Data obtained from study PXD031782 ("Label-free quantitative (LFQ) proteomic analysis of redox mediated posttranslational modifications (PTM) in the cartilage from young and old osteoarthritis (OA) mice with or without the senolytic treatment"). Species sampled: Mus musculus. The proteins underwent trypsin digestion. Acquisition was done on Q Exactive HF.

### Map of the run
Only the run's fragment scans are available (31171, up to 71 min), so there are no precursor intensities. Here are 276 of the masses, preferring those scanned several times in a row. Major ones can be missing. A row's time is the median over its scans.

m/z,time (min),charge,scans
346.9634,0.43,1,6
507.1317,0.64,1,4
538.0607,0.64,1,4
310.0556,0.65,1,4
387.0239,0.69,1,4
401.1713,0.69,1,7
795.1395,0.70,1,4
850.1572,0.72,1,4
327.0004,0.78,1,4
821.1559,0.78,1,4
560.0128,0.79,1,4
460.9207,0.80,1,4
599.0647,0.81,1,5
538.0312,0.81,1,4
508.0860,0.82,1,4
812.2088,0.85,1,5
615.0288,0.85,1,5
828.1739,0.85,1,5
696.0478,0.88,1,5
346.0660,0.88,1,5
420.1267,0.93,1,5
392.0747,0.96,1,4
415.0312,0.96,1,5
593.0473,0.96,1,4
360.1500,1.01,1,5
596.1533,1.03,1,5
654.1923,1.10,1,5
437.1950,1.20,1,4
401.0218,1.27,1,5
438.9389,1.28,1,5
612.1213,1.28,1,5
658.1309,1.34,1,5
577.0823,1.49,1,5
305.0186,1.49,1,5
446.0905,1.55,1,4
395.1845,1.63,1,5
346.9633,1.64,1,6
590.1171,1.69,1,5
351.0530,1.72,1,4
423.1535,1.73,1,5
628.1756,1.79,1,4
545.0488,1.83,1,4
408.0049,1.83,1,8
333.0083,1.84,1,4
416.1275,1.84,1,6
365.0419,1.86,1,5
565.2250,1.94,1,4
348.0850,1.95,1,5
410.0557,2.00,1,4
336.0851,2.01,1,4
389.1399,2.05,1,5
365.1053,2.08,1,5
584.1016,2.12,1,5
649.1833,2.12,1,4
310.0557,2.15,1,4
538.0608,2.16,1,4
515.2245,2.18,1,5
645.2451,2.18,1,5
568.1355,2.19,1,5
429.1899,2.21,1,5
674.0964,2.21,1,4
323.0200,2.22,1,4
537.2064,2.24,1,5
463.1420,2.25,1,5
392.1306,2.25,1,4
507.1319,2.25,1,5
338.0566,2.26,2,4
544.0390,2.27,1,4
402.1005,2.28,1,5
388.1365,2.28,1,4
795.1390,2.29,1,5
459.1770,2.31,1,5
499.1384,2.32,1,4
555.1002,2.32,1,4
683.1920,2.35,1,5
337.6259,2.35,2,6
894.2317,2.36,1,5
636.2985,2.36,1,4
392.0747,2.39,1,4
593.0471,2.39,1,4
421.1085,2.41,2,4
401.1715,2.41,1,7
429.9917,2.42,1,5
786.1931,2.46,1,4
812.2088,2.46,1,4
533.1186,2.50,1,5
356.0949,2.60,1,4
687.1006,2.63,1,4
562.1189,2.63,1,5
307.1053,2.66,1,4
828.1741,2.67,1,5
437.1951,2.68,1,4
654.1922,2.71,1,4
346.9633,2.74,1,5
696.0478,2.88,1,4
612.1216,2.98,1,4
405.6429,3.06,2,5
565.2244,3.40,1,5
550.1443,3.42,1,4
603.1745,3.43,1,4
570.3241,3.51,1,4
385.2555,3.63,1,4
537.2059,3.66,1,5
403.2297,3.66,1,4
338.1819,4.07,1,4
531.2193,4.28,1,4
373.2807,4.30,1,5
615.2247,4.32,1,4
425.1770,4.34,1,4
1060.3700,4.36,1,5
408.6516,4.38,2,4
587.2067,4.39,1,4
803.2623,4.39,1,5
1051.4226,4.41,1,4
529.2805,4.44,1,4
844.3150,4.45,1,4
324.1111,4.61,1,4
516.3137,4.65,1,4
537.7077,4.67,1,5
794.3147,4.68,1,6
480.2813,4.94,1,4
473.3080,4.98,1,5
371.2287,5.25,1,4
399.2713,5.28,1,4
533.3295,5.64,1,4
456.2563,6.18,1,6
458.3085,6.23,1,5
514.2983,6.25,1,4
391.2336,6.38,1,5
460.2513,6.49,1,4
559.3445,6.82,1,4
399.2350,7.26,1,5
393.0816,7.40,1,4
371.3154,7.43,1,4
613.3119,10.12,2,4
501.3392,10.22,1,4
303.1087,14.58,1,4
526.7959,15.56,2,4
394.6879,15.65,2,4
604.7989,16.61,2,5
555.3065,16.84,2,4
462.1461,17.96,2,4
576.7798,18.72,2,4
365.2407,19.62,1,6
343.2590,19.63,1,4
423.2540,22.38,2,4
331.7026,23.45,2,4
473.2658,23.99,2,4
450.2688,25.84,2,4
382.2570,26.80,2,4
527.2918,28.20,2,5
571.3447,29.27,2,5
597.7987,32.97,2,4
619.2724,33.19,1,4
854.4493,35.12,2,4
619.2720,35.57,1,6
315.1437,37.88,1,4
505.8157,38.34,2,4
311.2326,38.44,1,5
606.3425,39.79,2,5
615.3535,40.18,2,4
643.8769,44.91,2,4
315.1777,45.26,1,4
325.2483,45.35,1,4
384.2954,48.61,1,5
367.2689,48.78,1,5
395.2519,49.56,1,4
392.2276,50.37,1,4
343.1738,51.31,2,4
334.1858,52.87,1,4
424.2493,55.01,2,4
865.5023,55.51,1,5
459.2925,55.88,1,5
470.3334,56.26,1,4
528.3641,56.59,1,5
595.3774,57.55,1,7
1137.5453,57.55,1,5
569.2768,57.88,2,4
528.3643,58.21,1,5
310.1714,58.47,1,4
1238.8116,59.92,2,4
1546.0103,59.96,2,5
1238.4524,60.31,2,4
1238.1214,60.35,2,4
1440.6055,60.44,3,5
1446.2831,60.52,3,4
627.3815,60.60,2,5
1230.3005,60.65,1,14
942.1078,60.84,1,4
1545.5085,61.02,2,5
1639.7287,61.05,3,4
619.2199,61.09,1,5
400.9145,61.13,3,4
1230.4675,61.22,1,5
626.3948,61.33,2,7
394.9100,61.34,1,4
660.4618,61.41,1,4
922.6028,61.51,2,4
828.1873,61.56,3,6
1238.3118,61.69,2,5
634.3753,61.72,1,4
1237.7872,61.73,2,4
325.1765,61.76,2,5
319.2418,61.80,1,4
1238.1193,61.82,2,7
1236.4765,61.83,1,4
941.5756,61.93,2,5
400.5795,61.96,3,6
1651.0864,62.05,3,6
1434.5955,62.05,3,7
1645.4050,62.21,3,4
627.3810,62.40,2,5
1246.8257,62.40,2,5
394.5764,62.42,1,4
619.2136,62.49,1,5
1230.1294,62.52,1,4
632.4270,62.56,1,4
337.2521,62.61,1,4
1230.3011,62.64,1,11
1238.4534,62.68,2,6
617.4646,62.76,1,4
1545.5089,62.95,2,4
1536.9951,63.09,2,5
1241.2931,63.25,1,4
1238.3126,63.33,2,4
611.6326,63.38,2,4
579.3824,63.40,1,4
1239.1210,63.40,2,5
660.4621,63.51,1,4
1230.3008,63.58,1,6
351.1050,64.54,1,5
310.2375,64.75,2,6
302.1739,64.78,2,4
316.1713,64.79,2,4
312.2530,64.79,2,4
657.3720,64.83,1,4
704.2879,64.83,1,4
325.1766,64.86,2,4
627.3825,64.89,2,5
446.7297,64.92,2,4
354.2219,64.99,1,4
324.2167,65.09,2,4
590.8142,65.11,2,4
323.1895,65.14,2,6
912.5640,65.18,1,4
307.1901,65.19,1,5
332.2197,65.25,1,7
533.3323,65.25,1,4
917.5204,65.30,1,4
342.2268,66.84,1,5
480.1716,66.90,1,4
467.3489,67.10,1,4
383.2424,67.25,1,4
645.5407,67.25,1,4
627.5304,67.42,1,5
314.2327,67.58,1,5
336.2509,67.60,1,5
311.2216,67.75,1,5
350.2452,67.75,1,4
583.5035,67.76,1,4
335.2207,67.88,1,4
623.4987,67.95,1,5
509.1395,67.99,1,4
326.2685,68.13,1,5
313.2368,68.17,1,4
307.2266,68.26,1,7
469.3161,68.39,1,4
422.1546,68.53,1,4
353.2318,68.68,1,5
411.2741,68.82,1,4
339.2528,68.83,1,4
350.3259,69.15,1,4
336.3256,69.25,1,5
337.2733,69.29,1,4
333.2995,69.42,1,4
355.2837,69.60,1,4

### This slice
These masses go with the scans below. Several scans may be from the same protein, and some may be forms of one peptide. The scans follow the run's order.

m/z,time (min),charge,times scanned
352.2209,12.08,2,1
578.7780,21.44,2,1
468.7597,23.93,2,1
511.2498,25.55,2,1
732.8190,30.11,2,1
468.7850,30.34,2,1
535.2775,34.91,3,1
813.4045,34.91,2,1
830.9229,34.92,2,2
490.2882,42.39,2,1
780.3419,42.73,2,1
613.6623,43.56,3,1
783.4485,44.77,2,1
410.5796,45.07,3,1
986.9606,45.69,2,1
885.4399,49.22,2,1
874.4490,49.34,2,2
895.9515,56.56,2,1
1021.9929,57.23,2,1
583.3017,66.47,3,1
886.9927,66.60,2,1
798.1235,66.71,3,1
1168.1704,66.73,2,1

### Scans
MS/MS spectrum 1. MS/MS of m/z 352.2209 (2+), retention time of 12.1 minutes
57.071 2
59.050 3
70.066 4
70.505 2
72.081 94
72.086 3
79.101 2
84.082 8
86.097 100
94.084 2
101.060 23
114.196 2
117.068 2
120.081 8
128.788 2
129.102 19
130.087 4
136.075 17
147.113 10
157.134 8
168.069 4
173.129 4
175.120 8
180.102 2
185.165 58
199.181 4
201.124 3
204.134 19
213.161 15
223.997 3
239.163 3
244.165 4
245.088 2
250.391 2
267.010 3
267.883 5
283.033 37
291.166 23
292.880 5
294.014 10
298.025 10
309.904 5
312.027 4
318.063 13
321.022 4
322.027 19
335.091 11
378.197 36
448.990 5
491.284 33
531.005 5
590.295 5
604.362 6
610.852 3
Fragment matches:
ion	m/z
y1	147.113
y2	204.134
y3	291.166
y4	378.197
y5	491.284
y6	604.362
b2	213.161
y1-H2O	129.102
y1-NH3	130.087
a2	185.165
internal IS-CO	173.129
internal IS	201.124
Imm-V	72.081
Imm-K-NH3	84.082
Imm-L/I	86.097
Possible identities:
1) VLISSGK [98%]

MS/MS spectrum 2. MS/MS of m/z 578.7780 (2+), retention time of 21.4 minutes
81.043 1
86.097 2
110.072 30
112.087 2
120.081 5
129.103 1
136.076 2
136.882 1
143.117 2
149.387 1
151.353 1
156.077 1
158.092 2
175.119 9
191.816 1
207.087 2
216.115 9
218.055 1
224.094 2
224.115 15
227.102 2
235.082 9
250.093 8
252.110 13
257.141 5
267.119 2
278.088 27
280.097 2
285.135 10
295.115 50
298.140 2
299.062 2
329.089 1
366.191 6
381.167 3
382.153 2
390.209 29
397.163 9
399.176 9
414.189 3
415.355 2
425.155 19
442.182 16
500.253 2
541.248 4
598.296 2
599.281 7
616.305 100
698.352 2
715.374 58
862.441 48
Fragment matches:
ion	m/z
y1	175.119
y4	390.209
y6	616.305
y7	715.374
y8	862.441
y9²⁺	500.253
b2	295.115
b3	442.182
b4	541.248
y1-NH3	158.092
y6-H2O	598.296
y6-NH3	599.281
y7-NH3	698.352
b2-NH3	278.088
b3-NH3	425.155
a2	267.119
a3	414.189
internal PE	227.102
internal HF-CO	257.141
internal HF	285.135
internal PEA	298.140
Imm-H	110.072
Imm-R-NH3	112.087
Imm-F	120.081
Possible identities:
1) (carb)-NHFVPEAGSR [85%]

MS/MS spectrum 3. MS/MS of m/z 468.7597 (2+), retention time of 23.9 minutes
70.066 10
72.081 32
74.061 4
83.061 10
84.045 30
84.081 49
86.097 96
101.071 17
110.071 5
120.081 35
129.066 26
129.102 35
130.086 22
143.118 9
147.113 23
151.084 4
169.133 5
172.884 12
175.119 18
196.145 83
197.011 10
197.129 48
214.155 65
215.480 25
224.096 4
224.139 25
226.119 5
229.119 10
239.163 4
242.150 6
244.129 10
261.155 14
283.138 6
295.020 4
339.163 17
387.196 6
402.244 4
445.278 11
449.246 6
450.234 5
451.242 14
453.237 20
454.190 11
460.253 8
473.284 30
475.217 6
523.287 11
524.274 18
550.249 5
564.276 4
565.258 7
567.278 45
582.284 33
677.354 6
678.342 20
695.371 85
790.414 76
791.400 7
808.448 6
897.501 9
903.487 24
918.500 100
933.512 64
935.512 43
Fragment matches:
ion	m/z
y1	147.113
y2	261.155
y4	445.278
y5	582.284
y6	695.371
y7	808.448
b2	242.150
b7	790.414
y1-H2O	129.102
y1-NH3	130.086
y2-NH3	244.129
y5-H2O	564.276
y5-NH3	565.258
y5-NH3²⁺	283.138
y6-H2O	677.354
y6-NH3	678.342
b2-H2O	224.139
b4-NH3	475.217
a1	101.071
a2	214.155
p-NH3²⁺	460.253
Imm-Q-NH3	84.045
Imm-K-NH3	84.081
Imm-L/I	86.097
Possible identities:
1) QIIDAINK with a sodium ion in place of a proton (+21.982 Da); the site is not settled [90%]

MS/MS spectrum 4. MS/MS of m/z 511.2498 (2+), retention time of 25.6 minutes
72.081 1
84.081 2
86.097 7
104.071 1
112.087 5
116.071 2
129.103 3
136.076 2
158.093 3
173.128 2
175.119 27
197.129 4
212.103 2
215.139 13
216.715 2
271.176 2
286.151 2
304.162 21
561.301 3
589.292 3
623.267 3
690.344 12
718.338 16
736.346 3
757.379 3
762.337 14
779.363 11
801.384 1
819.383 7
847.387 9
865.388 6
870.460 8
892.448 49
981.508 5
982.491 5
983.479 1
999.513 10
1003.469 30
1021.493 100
Fragment matches:
ion	m/z
y1	175.119
y2	304.162
y6	779.363
y7	892.448
b6	718.338
b7	847.387
y1-NH3	158.093
y2-H2O	286.151
y6-NH3	762.337
a2	215.139
a6	690.344
a7	819.383
p	1021.493
internal PN	212.103
Imm-L/I	86.097
Imm-R-NH3	112.087
Possible identities:
1) ELPNIEER and a sodium ion in place of a proton (+21.982 Da), position not fixed by the fragments [90%]

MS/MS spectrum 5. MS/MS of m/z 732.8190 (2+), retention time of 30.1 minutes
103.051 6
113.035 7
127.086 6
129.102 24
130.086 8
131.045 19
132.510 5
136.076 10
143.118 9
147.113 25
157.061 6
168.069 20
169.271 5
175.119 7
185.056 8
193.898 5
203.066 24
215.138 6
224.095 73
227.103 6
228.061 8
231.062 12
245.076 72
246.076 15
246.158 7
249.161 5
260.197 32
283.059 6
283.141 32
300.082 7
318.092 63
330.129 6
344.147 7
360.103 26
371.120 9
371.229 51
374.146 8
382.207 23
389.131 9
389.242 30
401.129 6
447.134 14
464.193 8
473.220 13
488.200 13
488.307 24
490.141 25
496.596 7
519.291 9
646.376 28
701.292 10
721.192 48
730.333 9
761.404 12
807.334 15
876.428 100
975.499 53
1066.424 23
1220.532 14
Fragment matches: -
Possible identities: unassigned

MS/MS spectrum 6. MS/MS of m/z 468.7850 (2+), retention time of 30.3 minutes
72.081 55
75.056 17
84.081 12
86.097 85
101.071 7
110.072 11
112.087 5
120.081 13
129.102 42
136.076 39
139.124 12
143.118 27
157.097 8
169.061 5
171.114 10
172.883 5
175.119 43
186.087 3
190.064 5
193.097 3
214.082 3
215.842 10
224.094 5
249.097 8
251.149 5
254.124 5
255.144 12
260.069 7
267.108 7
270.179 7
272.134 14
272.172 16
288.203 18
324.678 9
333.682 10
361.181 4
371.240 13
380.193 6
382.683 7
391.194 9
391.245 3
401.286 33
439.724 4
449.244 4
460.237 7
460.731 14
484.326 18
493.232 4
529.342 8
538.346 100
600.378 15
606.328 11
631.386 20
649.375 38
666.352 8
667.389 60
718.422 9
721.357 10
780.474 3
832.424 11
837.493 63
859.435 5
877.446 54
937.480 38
Fragment matches:
ion	m/z
y1	175.119
y2	288.203
y3	401.286
y4	538.346
y5	667.389
y6	780.474
y7	837.493
b2	157.097
b3	270.179
a2	129.102
internal GI-CO	143.118
internal GI	171.114
internal EH-H2O	249.097
internal HL	251.149
internal EH	267.108
internal IEH	380.193
Imm-V	72.081
Imm-L/I	86.097
Imm-H	110.072
Imm-R-NH3	112.087
Possible identities:
1) VGIEHLLR [99%]

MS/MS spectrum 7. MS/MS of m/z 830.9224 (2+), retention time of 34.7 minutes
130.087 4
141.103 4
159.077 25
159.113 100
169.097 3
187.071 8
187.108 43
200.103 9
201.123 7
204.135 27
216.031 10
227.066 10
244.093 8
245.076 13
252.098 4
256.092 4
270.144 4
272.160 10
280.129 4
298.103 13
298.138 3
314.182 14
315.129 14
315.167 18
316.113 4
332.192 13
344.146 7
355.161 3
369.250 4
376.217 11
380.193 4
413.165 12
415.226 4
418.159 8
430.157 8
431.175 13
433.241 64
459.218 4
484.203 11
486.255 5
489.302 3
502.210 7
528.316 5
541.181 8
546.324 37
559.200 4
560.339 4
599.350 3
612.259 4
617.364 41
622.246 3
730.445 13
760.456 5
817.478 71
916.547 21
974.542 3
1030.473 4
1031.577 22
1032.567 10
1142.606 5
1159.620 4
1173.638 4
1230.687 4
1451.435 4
Fragment matches: -
Possible identities: not identified

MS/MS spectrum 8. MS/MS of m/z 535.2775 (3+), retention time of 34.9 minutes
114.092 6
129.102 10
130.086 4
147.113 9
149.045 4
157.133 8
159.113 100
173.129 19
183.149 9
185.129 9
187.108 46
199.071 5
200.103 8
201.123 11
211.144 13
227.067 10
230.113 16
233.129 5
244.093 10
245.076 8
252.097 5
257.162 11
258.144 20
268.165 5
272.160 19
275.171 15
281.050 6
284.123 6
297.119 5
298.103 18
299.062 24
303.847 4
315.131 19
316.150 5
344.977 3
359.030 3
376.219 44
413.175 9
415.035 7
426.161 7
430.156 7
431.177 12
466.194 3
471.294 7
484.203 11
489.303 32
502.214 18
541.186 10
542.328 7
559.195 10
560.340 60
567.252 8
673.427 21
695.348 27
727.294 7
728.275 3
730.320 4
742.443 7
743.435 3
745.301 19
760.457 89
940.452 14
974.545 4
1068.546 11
Fragment matches:
ion	m/z
y1	147.113
y2	275.171
y3	376.219
y4	489.303
y5	560.340
y6	673.427
y7	760.457
y9	974.545
b2	187.108
b3	316.150
b4	431.177
b5	502.214
b7	745.301
y1-H2O	129.102
y1-NH3	130.086
y2-H2O	257.162
y2-NH3	258.144
y4-H2O	471.294
y5-H2O	542.328
y5-NH3²⁺	272.160
y7-H2O	742.443
y7-NH3	743.435
b5-H2O	484.203
b7-H2O	727.294
b7-NH3	728.275
a2	159.113
internal LA-CO	157.133
internal SL-CO	173.129
internal LA	185.129
internal AQ	200.103
internal SL	201.123
internal ED-H2O	227.067
internal TQ	230.113
internal QD	244.093
internal ED	245.076
internal DAQ	315.131
internal DAQD	430.156
Possible identities:
1) SVEDAQDVSLALTQK [99%]

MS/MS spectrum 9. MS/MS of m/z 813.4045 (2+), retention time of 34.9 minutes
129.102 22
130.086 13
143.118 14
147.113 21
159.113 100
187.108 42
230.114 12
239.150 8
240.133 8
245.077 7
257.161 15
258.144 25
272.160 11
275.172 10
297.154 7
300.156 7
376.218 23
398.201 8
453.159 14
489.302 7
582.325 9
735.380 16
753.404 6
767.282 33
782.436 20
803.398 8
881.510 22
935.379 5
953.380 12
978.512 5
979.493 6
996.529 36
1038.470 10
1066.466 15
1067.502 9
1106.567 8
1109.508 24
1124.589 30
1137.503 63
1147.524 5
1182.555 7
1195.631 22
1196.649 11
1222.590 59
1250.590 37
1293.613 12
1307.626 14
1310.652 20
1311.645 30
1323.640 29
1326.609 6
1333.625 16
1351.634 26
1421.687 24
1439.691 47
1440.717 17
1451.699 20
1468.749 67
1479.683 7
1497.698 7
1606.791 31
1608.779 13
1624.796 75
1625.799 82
Against scan 8, the neutral mass is about 21.98 Da heavier. Recurring here: scan 8's b2, y1, y2, y3 and y4. Moved by the same mass: that scan's b7 to 767.282, y9 to 996.529.
Fragment matches:
ion	m/z
y1	147.113
y2	275.172
y3	376.218
y4	489.302
y9	996.529
y10	1124.589
y11	1195.631
y12	1310.652
y13	1439.691
b2	187.108
b7	767.282
b9	953.380
b10	1066.466
b11	1137.503
b12	1250.590
b13	1351.634
b14	1479.683
y1-H2O	129.102
y1-NH3	130.086
y2-H2O	257.161
y2-NH3	258.144
y9-H2O	978.512
y13-H2O	1421.687
b9-H2O	935.379
b13-H2O	1333.625
a2	159.113
a10	1038.470
a11	1109.508
a12	1222.590
a13	1323.640
a14	1451.699
p	1625.799
internal TQ	230.114
internal ED	245.077
internal SLA	272.160
y12 isotope	1311.645
Possible identities:
1) SVEDAQDVSLALTQK + a sodium ion in place of a proton (+21.982 Da) (site open) [90%]

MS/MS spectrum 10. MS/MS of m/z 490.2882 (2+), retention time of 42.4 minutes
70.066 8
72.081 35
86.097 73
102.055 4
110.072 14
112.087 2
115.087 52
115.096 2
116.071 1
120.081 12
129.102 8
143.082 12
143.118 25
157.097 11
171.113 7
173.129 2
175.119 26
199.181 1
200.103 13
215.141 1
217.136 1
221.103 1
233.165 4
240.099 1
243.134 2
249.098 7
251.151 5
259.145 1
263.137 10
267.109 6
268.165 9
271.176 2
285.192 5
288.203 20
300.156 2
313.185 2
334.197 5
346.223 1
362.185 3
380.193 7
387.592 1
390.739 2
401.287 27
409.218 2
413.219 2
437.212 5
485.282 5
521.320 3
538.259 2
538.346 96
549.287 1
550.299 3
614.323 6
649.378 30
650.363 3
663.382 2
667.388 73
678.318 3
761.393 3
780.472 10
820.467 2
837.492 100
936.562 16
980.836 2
Relative to scan 6, this peptide measures about 43.01 Da heavier. Recurring here: scan 6's y1, y2, y3, y4, y5, y6 and y7. Moved by the same mass: scan 6's b2 to 200.103, b3 to 313.185.
Fragment matches:
ion	m/z
y1	175.119
y2	288.203
y3	401.287
y4	538.346
y5	667.388
y5²⁺	334.197
y6	780.472
y6²⁺	390.739
y7	837.492
b1	143.082
b2	200.103
b3	313.185
y2-NH3	271.176
y4-NH3	521.320
y5-H2O	649.378
y5-NH3	650.363
y7-NH3	820.467
a1	115.087
a3	285.192
internal GI-CO	143.118
internal GI	171.113
internal IE-CO	215.141
internal IE	243.134
internal EH-H2O	249.098
internal HL	251.151
internal EH	267.109
internal GIE	300.156
internal IEH-H2O	362.185
internal IEH	380.193
internal GIEH	437.212
Imm-V	72.081
Imm-L/I	86.097
Imm-E	102.055
Imm-H	110.072
Imm-R-NH3	112.087
Possible identities:
1) (carb)-VGIEHLLR [90%]

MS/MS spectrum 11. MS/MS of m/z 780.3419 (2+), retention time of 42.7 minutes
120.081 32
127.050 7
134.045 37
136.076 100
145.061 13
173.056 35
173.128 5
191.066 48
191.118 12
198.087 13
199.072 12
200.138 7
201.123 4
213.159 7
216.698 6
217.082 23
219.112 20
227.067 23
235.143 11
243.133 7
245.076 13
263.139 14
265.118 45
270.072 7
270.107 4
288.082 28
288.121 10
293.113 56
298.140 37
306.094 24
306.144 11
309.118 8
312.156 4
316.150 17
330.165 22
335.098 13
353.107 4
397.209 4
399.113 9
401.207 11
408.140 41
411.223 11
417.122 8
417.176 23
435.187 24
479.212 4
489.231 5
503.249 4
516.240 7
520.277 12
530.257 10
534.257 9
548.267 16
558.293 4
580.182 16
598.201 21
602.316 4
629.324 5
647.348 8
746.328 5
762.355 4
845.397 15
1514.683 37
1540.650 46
Fragment matches:
ion	m/z
y1	134.045
y2	191.066
y3	306.094
y5	598.201
b2	219.112
b3	306.144
b4	435.187
b5	548.267
b6	647.348
y2-H2O	173.056
y3-H2O	288.082
y4-H2O	417.122
y5-H2O	580.182
b4-H2O	417.176
b5-H2O	530.257
b6-H2O	629.324
b8-H2O	845.397
a2	191.118
a5	520.277
internal TV-CO	173.128
internal SE-H2O	199.072
internal TV	201.123
internal IV	213.159
internal SE	217.082
internal ED-H2O	227.067
internal VY-CO	235.143
internal EI	243.133
internal ED	245.076
internal VY	263.139
internal YE-CO	265.118
internal ASE-H2O	270.107
internal ASE	288.121
internal YE	293.113
internal VDT-H2O	298.140
internal SEI-H2O	312.156
internal VDT	316.150
internal SEI	330.165
internal YED	408.140
internal DTVY	479.212
Imm-F	120.081
Imm-Y	136.076
Possible identities:
1) FASEIVDTVYEDGD [99%]

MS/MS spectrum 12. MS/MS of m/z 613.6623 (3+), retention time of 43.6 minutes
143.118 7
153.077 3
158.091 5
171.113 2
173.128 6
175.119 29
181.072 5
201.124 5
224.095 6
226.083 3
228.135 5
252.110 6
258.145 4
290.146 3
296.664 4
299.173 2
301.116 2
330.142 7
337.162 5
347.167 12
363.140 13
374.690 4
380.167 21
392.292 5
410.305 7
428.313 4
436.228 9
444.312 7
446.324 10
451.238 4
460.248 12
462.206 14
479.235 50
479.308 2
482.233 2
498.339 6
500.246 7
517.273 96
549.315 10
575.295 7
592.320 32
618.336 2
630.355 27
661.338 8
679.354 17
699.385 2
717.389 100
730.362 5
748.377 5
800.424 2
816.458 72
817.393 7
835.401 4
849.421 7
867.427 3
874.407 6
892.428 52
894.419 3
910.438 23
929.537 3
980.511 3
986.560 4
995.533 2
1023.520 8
Fragment matches:
ion	m/z
y1	175.119
y2	290.146
y3	347.167
y4	460.248
y5	517.273
y6	630.355
y7	717.389
y8	816.458
y9	929.537
y10	986.560
b1	181.072
b2	252.110
b3	380.167
b4	479.235
b5	592.320
b5²⁺	296.664
b6	679.354
b9	910.438
b10	1023.520
y1-NH3	158.091
y3-NH3	330.142
y5-NH3	500.246
y7-H2O	699.385
b3-NH3	363.140
b4-NH3	462.206
b5-NH3	575.295
b6-H2O	661.338
b7-H2O	748.377
b7-H2O²⁺	374.690
b8-H2O	835.401
b9-H2O	892.428
a1	153.077
a4	451.238
a10	995.533
internal GI-CO	143.118
internal GI	171.113
internal IS-CO	173.128
internal IS	201.124
internal QV	228.135
internal SGI	258.145
internal AQV	299.173
Possible identities:
1) (carb)-HAQVISSSGIVSLGIGDR [90%]

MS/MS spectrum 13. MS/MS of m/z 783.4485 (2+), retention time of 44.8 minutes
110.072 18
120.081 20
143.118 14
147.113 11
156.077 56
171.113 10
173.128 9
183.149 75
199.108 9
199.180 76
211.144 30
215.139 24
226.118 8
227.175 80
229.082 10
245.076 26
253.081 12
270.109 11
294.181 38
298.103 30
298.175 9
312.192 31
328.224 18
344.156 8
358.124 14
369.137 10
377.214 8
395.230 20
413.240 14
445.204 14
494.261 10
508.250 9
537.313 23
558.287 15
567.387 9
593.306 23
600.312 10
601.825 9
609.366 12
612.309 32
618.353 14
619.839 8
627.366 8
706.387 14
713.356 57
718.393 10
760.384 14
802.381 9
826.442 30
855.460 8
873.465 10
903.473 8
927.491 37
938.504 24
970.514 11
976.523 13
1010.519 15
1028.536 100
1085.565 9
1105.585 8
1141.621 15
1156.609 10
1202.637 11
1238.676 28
Fragment matches:
ion	m/z
y1	156.077
y5	612.309
y6	713.356
y7	826.442
y8	927.491
y9	1028.536
y10	1141.621
y11	1238.676
y11²⁺	619.839
b2	227.175
b3	328.224
y4-NH3	508.250
y9-H2O	1010.519
y13-NH3²⁺	718.393
a2	199.180
internal TP-CO	171.113
internal PI-CO	183.149
internal TP	199.108
internal PI	211.144
internal LT	215.139
internal LTP-H2O	294.181
internal LTP	312.192
internal SQQ	344.156
internal TPIT	413.240
internal TSQQ	445.204
Imm-H	110.072
Possible identities:
1) LLTPITTLTSQQIH [99%]

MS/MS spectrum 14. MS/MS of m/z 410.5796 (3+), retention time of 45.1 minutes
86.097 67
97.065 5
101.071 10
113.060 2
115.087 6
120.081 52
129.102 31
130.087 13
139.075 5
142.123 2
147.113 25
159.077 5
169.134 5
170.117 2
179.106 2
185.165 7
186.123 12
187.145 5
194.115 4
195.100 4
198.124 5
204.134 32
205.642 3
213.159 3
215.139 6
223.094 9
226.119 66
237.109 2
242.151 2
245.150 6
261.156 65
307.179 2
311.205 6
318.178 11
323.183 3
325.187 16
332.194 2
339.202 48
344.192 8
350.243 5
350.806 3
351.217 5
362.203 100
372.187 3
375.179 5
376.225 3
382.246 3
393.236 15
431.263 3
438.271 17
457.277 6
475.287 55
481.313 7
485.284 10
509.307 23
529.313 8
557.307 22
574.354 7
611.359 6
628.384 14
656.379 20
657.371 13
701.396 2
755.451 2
Fragment matches:
ion	m/z
y1	147.113
y2	204.134
y3	261.156
y4	362.203
y5	475.287
y6	574.354
b3	325.187
b4	438.271
b5	509.307
b6	656.379
b7	755.451
y1-H2O	129.102
y1-NH3	130.087
y2-H2O	186.123
y4-H2O	344.192
y5-H2O	457.277
b3-H2O	307.179
a2	169.134
a5	481.313
a6	628.384
internal TG	159.077
internal VI-CO	185.165
internal IT-CO	187.145
internal PQ-CO	198.124
internal VI	213.159
internal IT	215.139
internal PQ	226.119
internal QI	242.151
internal IAF	332.194
internal PQI	339.202
internal IAFV	431.263
internal PQIAF	557.307
Imm-L/I	86.097
Imm-Q	101.071
Imm-F	120.081
Possible identities:
1) VPQIAFVITGGK [99%]

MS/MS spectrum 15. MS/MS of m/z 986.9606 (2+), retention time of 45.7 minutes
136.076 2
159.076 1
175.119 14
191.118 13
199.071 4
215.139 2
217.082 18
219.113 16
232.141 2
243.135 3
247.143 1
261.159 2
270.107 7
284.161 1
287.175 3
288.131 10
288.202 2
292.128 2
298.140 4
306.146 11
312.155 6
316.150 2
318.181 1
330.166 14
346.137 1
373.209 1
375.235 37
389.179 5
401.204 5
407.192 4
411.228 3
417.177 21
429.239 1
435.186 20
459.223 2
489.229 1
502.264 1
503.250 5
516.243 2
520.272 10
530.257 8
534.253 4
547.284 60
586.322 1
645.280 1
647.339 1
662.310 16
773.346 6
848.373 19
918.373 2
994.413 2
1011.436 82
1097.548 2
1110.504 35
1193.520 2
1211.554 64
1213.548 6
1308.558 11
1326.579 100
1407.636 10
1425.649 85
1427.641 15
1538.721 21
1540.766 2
Against scan 11, the neutral mass is about 413.24 Da heavier. Recurring here: that scan's b2, b3, b4 and b6. Shifted by that mass: that scan's y1 to 547.284 (y5 here), y5 to 1011.436 (y8 here).
Fragment matches:
ion	m/z
y1	175.119
y2	288.202
y3	375.235
y5	547.284
y6	662.310
y7	848.373
y8	1011.436
y9	1110.504
y10	1211.554
y11	1326.579
y12	1425.649
y13	1538.721
b2	219.113
b3	306.146
b4	435.186
b6	647.339
y6-NH3	645.280
y8-NH3	994.413
y11-H2O	1308.558
y12-H2O	1407.636
b3-H2O	288.131
b4-H2O	417.177
b5-H2O	530.257
a2	191.118
a4	407.192
internal AS	159.076
internal SE-H2O	199.071
internal EI-CO	215.139
internal SE	217.082
internal EI	243.135
internal VDT-H2O	298.140
internal SEI-H2O	312.155
internal VDT	316.150
internal SEI	330.166
internal ASEI	401.204
Imm-Y	136.076
Possible identities:
1) FASEIVDTVYE(cam)DGDSIR [90%]

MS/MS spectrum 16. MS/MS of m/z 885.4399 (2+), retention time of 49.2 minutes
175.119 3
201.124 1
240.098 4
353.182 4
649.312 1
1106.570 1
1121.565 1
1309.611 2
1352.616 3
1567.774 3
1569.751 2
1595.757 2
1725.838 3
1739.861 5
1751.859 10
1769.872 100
Fragment matches:
ion	m/z
y1	175.119
y9	1121.565
y13	1569.751
b2	201.124
b6	649.312
b14	1595.757
y11-NH3	1352.616
a14	1567.774
p	1769.872
Possible identities:
1) ISLSPEYVYSVSTFR and a sodium ion in place of a proton (+21.982 Da), position not fixed by the fragments [40%]

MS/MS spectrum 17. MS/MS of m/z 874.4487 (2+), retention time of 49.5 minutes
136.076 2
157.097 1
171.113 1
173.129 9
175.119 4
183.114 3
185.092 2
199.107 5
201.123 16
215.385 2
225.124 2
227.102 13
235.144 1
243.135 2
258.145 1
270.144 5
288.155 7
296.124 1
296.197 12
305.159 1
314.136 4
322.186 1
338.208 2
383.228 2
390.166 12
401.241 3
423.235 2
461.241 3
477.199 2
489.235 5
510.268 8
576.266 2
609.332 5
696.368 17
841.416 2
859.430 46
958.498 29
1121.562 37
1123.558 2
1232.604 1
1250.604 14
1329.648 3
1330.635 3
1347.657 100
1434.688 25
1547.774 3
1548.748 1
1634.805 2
Fragment matches:
ion	m/z
y1	175.119
y2	322.186
y3	423.235
y4	510.268
y5	609.332
y6	696.368
y7	859.430
y8	958.498
y9	1121.562
y10	1250.604
y11	1347.657
y12	1434.688
y13	1547.774
y14	1634.805
b2	201.123
b4	401.241
y2-NH3	305.159
y7-H2O	841.416
y10-H2O	1232.604
y11-H2O	1329.648
y11-NH3	1330.635
b2-H2O	183.114
b3-H2O	296.197
b4-H2O	383.228
a2	173.129
internal SP-CO	157.097
internal SP	185.092
internal PE-CO	199.107
internal PE	227.102
internal SLS-H2O	270.144
internal SLS	288.155
internal SPE-H2O	296.124
internal SPE	314.136
internal PEY	390.166
internal SPEY	477.199
internal PEYV	489.235
Imm-Y	136.076
Possible identities:
1) ISLSPEYVYSVSTFR [99%]

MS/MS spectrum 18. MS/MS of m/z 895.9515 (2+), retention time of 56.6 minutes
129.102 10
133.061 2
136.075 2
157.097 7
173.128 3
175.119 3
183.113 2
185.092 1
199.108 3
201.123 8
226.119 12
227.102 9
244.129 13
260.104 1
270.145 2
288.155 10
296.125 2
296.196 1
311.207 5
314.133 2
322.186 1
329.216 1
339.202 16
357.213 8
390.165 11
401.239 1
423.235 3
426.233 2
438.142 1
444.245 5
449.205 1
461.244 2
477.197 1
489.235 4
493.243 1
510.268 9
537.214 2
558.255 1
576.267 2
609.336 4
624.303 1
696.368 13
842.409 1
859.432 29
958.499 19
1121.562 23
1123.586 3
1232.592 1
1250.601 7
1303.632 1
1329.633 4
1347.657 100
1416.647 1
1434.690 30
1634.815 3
Against scan 17, this peptide measures about 43.01 Da heavier. Shared peaks include that scan's y6, y7, y8, y9, y10, y11, y12 and y14. Moved by the same mass: that scan's b2 to 244.129, b4 to 444.245.
Fragment matches:
ion	m/z
y1	175.119
y2	322.186
y3	423.235
y4	510.268
y5	609.336
y6	696.368
y7	859.432
y8	958.499
y9	1121.562
y10	1250.601
y11	1347.657
y12	1434.690
y14	1634.815
b1	157.097
b2	244.129
b3	357.213
b4	444.245
y4-NH3	493.243
y7-NH3	842.409
y10-H2O	1232.592
b2-H2O	226.119
b3-H2O	339.202
b4-H2O	426.233
a1	129.102
a3	329.216
internal SL-CO	173.128
internal SL-H2O	183.113
internal SP	185.092
internal PE-CO	199.108
internal SL	201.123
internal PE	227.102
internal SLS-H2O	270.145
internal SLS	288.155
internal SPE-H2O	296.125
internal SPE	314.133
internal PEY	390.165
internal SPEY	477.197
internal PEYV	489.235
Imm-Y	136.075
Possible identities:
1) (carb)-ISLSPEYVYSVSTFR [85%]

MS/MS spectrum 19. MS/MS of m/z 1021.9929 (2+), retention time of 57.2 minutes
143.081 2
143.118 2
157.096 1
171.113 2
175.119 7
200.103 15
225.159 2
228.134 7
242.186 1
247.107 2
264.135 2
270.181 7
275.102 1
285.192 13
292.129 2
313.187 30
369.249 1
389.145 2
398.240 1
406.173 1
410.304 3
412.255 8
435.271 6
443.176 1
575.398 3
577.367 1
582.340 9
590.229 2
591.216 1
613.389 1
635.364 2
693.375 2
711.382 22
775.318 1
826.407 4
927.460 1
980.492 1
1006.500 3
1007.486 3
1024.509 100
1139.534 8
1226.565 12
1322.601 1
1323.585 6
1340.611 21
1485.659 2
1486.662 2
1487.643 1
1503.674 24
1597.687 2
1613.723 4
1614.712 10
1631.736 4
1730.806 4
Fragment matches:
ion	m/z
y1	175.119
y3	435.271
y4	582.340
y5	711.382
y6	826.407
y7	927.460
y8	1024.509
y9	1139.534
y10	1226.565
y11	1340.611
y12	1503.674
y13	1631.736
y14	1730.806
b1	143.081
b2	200.103
b3	313.187
b4	412.255
y5-H2O	693.375
y8-H2O	1006.500
y8-NH3	1007.486
y11-H2O	1322.601
y11-NH3	1323.585
y12-H2O	1485.659
y13-H2O	1613.723
y13-NH3	1614.712
a3	285.192
internal GL-CO	143.118
internal GL	171.113
internal VQ	228.134
internal QY-CO	264.135
internal GLV	270.181
internal QY	292.129
internal GLVQ	398.240
internal QYN	406.173
internal PTDE	443.176
y12-H2O isotope	1486.662
Possible identities:
1) (carb)-VGLVQYNSDPTDEFFLR [85%]

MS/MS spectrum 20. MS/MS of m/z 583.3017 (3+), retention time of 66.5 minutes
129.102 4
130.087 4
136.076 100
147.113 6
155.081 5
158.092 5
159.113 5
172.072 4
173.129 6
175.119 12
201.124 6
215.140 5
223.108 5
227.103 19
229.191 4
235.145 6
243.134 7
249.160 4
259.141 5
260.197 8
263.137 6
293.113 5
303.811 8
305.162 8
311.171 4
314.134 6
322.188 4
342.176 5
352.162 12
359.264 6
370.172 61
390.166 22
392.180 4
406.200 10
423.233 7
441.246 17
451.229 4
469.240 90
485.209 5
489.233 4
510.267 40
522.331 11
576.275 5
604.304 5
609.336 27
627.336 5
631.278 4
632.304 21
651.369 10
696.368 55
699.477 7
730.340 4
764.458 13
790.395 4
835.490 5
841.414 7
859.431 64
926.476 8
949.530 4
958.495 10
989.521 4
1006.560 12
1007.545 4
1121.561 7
The same neutral mass as scan 17, at another charge, but 17 min later. Shared peaks include that scan's y2, y3, y4, y5, y6, y7, y8 and y9.
Fragment matches:
ion	m/z
y1	175.119
y2	322.188
y3	423.233
y4	510.267
y5	609.336
y6	696.368
y7	859.431
y8	958.495
y9	1121.561
b2	201.124
b6	627.336
b7	790.395
y1-NH3	158.092
y2-NH3	305.162
y7-H2O	841.414
a2	173.129
internal PE	227.103
internal YV-CO	235.145
internal YV	263.137
internal EY	293.113
internal SPE	314.134
internal PEY	390.166
internal EYV	392.180
internal PEYV	489.233
Imm-Y	136.076
Possible identities:
1) ISLSPEYVYSVSTFR [99%]

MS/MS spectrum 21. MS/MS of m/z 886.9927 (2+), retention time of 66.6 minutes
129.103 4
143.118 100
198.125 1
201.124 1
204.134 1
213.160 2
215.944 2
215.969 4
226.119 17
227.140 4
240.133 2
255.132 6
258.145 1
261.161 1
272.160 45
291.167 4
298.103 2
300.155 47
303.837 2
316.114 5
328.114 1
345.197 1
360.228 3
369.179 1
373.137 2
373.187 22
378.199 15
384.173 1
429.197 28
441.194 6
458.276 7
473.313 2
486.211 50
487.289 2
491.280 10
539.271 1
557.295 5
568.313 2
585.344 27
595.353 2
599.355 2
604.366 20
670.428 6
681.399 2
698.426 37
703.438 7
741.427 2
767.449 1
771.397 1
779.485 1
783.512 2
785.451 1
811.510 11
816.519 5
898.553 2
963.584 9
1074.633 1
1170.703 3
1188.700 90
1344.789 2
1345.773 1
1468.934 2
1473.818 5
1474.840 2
Relative to scan 1, the neutral mass is about 1069.54 Da heavier. The peaks in common include that scan's y2, y3, y4, y5 and y6.
Fragment matches:
ion	m/z
y2	204.134
y3	291.167
y4	378.199
y5	491.280
y6	604.366
y7	703.438
y8	816.519
y9	963.584
y11	1188.700
y13	1344.789
y14	1473.818
b2	300.155
b3	429.197
y1-H2O	129.103
a1	143.118
a2	272.160
internal PQ-CO	198.125
internal IS	201.124
internal LV	213.160
internal PQ	226.119
internal FL	261.161
internal EEG-H2O	298.103
internal EEG	316.114
internal FLV	360.228
internal PQF	373.187
internal FLVL	473.313
internal PQFLVL	698.426
Possible identities:
1) (cam)-IEEGVPQFLVLISSGK [75%]

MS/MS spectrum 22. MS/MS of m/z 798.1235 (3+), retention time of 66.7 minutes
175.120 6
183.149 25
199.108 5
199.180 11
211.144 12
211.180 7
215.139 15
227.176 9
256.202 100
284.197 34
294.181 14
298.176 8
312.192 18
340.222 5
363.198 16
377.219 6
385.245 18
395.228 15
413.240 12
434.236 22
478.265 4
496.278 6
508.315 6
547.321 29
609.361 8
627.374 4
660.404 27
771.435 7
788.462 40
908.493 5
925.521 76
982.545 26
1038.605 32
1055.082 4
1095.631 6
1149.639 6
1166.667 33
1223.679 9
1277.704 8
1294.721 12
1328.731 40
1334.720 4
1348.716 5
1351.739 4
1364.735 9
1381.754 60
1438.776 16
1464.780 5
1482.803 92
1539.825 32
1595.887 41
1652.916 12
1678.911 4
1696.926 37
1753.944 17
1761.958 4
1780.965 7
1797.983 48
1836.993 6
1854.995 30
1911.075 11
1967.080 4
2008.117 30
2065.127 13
Fragment matches:
ion	m/z
y1	175.120
y3	363.198
y4	434.236
y5	547.321
y6	660.404
y7	788.462
y8	925.521
y9	1038.605
y10	1166.667
y11	1294.721
y12	1381.754
y13	1482.803
y14	1595.887
y15	1696.926
y16	1797.983
y17	1911.075
y18	2008.117
y19²⁺	1055.082
b2	284.197
b3	385.245
y7-NH3	771.435
y8-NH3	908.493
y10-NH3	1149.639
y11-NH3	1277.704
y12-NH3	1364.735
y13-H2O	1464.780
y15-H2O	1678.911
y16-NH3	1780.965
a2	256.202
internal PI-CO	183.149
internal TP	199.108
internal IL-CO	199.180
internal PI	211.144
internal LT	215.139
internal IL	227.176
internal LTP-H2O	294.181
internal LTP	312.192
internal TPIT	413.240
internal PITTLT	627.374
Possible identities:
1) (cam)-LLTPITTLTSQQIHQILASTR [60%]

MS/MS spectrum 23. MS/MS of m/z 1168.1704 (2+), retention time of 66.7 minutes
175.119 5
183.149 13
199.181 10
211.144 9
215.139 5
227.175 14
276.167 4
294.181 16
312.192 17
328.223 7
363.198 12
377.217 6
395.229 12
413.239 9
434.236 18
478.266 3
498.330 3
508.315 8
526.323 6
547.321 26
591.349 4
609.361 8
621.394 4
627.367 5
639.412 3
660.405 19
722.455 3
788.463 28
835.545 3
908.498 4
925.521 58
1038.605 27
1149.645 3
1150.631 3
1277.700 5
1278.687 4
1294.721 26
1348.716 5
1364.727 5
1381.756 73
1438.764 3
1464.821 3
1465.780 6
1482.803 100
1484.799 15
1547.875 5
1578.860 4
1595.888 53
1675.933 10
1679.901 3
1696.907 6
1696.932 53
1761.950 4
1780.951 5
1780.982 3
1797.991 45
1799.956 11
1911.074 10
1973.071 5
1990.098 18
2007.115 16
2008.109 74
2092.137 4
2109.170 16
Relative to scan 13, this peptide measures about 769.44 Da heavier. Shared peaks include scan 13's b2 and b3. Moved by the same mass: scan 13's y1 to 925.521 (y8 here), y5 to 1381.756 (y12 here), y6 to 1482.803 (y13 here), y7 to 1595.888 (y14 here), y8 to 1696.932 (y15 here).
Fragment matches:
ion	m/z
y1	175.119
y2	276.167
y3	363.198
y4	434.236
y5	547.321
y6	660.405
y7	788.463
y8	925.521
y9	1038.605
y11	1294.721
y12	1381.756
y13	1482.803
y14	1595.888
y15	1696.932
y16	1797.991
y17	1911.074
y18	2008.109
y19	2109.170
b2	227.175
b3	328.223
b6	639.412
b14	1547.875
b15	1675.933
y8-NH3	908.498
y10-NH3	1149.645
y11-NH3	1277.700
y12-NH3	1364.727
y13-NH3	1465.780
y14-NH3	1578.860
y15-NH3	1679.901
y16-NH3	1780.951
y18-H2O	1990.098
y19-NH3	2092.137
b6-H2O	621.394
a2	199.181
internal PI-CO	183.149
internal PI	211.144
internal LT	215.139
internal LTP-H2O	294.181
internal LTP	312.192
internal TPIT	413.239
internal PITTL	526.323
internal PITTLT	627.367
Possible identities:
1) LLTPITTLTSQQIHQILASTR [99%]

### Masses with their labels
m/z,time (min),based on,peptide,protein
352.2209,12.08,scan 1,VLISSGK,Col6a3
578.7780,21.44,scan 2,(carb)-NHFVPEAGSR,Col6a3
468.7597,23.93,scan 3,"QIIDAINK plus a sodium ion in place of a proton (+21.982 Da), site not determined",Col6a3
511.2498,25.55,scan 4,ELPNIEER with a sodium ion in place of a proton (+21.982 Da) (unlocalised),Col6a3
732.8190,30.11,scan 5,no label,-
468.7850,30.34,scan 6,VGIEHLLR,Col6a3
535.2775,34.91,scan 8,SVEDAQDVSLALTQK,Col6a3
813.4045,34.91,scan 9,SVEDAQDVSLALTQK + a sodium ion in place of a proton (+21.982 Da) (site open),Col6a3
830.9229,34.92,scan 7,no label,-
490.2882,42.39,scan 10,(carb)-VGIEHLLR,Col6a3
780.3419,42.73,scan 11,FASEIVDTVYEDGD,Col6a3
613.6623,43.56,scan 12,(carb)-HAQVISSSGIVSLGIGDR,Col6a3
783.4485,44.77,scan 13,LLTPITTLTSQQIH,Col6a3
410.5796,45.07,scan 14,VPQIAFVITGGK,Col6a3
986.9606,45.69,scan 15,FASEIVDTVYE(cam)DGDSIR,Col6a3
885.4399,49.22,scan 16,"ISLSPEYVYSVSTFR, carrying a sodium ion in place of a proton (+21.982 Da) at an undetermined site (only a guess)","Col6a3, if the peptide is right"
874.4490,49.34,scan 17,ISLSPEYVYSVSTFR,Col6a3
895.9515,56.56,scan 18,(carb)-ISLSPEYVYSVSTFR,Col6a3
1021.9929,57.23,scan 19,(carb)-VGLVQYNSDPTDEFFLR,Col6a3
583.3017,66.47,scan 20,ISLSPEYVYSVSTFR,Col6a3
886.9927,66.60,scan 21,(cam)-IEEGVPQFLVLISSGK (uncertain),"Col6a3, if the peptide is right"
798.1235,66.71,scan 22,(cam)-LLTPITTLTSQQIHQILASTR (uncertain),"Col6a3, if the peptide is right"
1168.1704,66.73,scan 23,LLTPITTLTSQQIHQILASTR,Col6a3

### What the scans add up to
- Scans 1, 2, 3, 4, 6, 8, 9, 10, 11, 12, 13, 14, 15, 17, 18, 19, 20 and 23: 14 peptides of Collagen alpha-3(VI) chain (Col6a3, E9PWQ3). These scans cover residues 1338-1344, 1378-1392, 1401-1421, 1556-1573, 1598-1605, 1658-1691, 1698-1705, 1718-1735 and 1740-1766 of its 3284 residues. Scans 16, 21 and 22 may belong here too.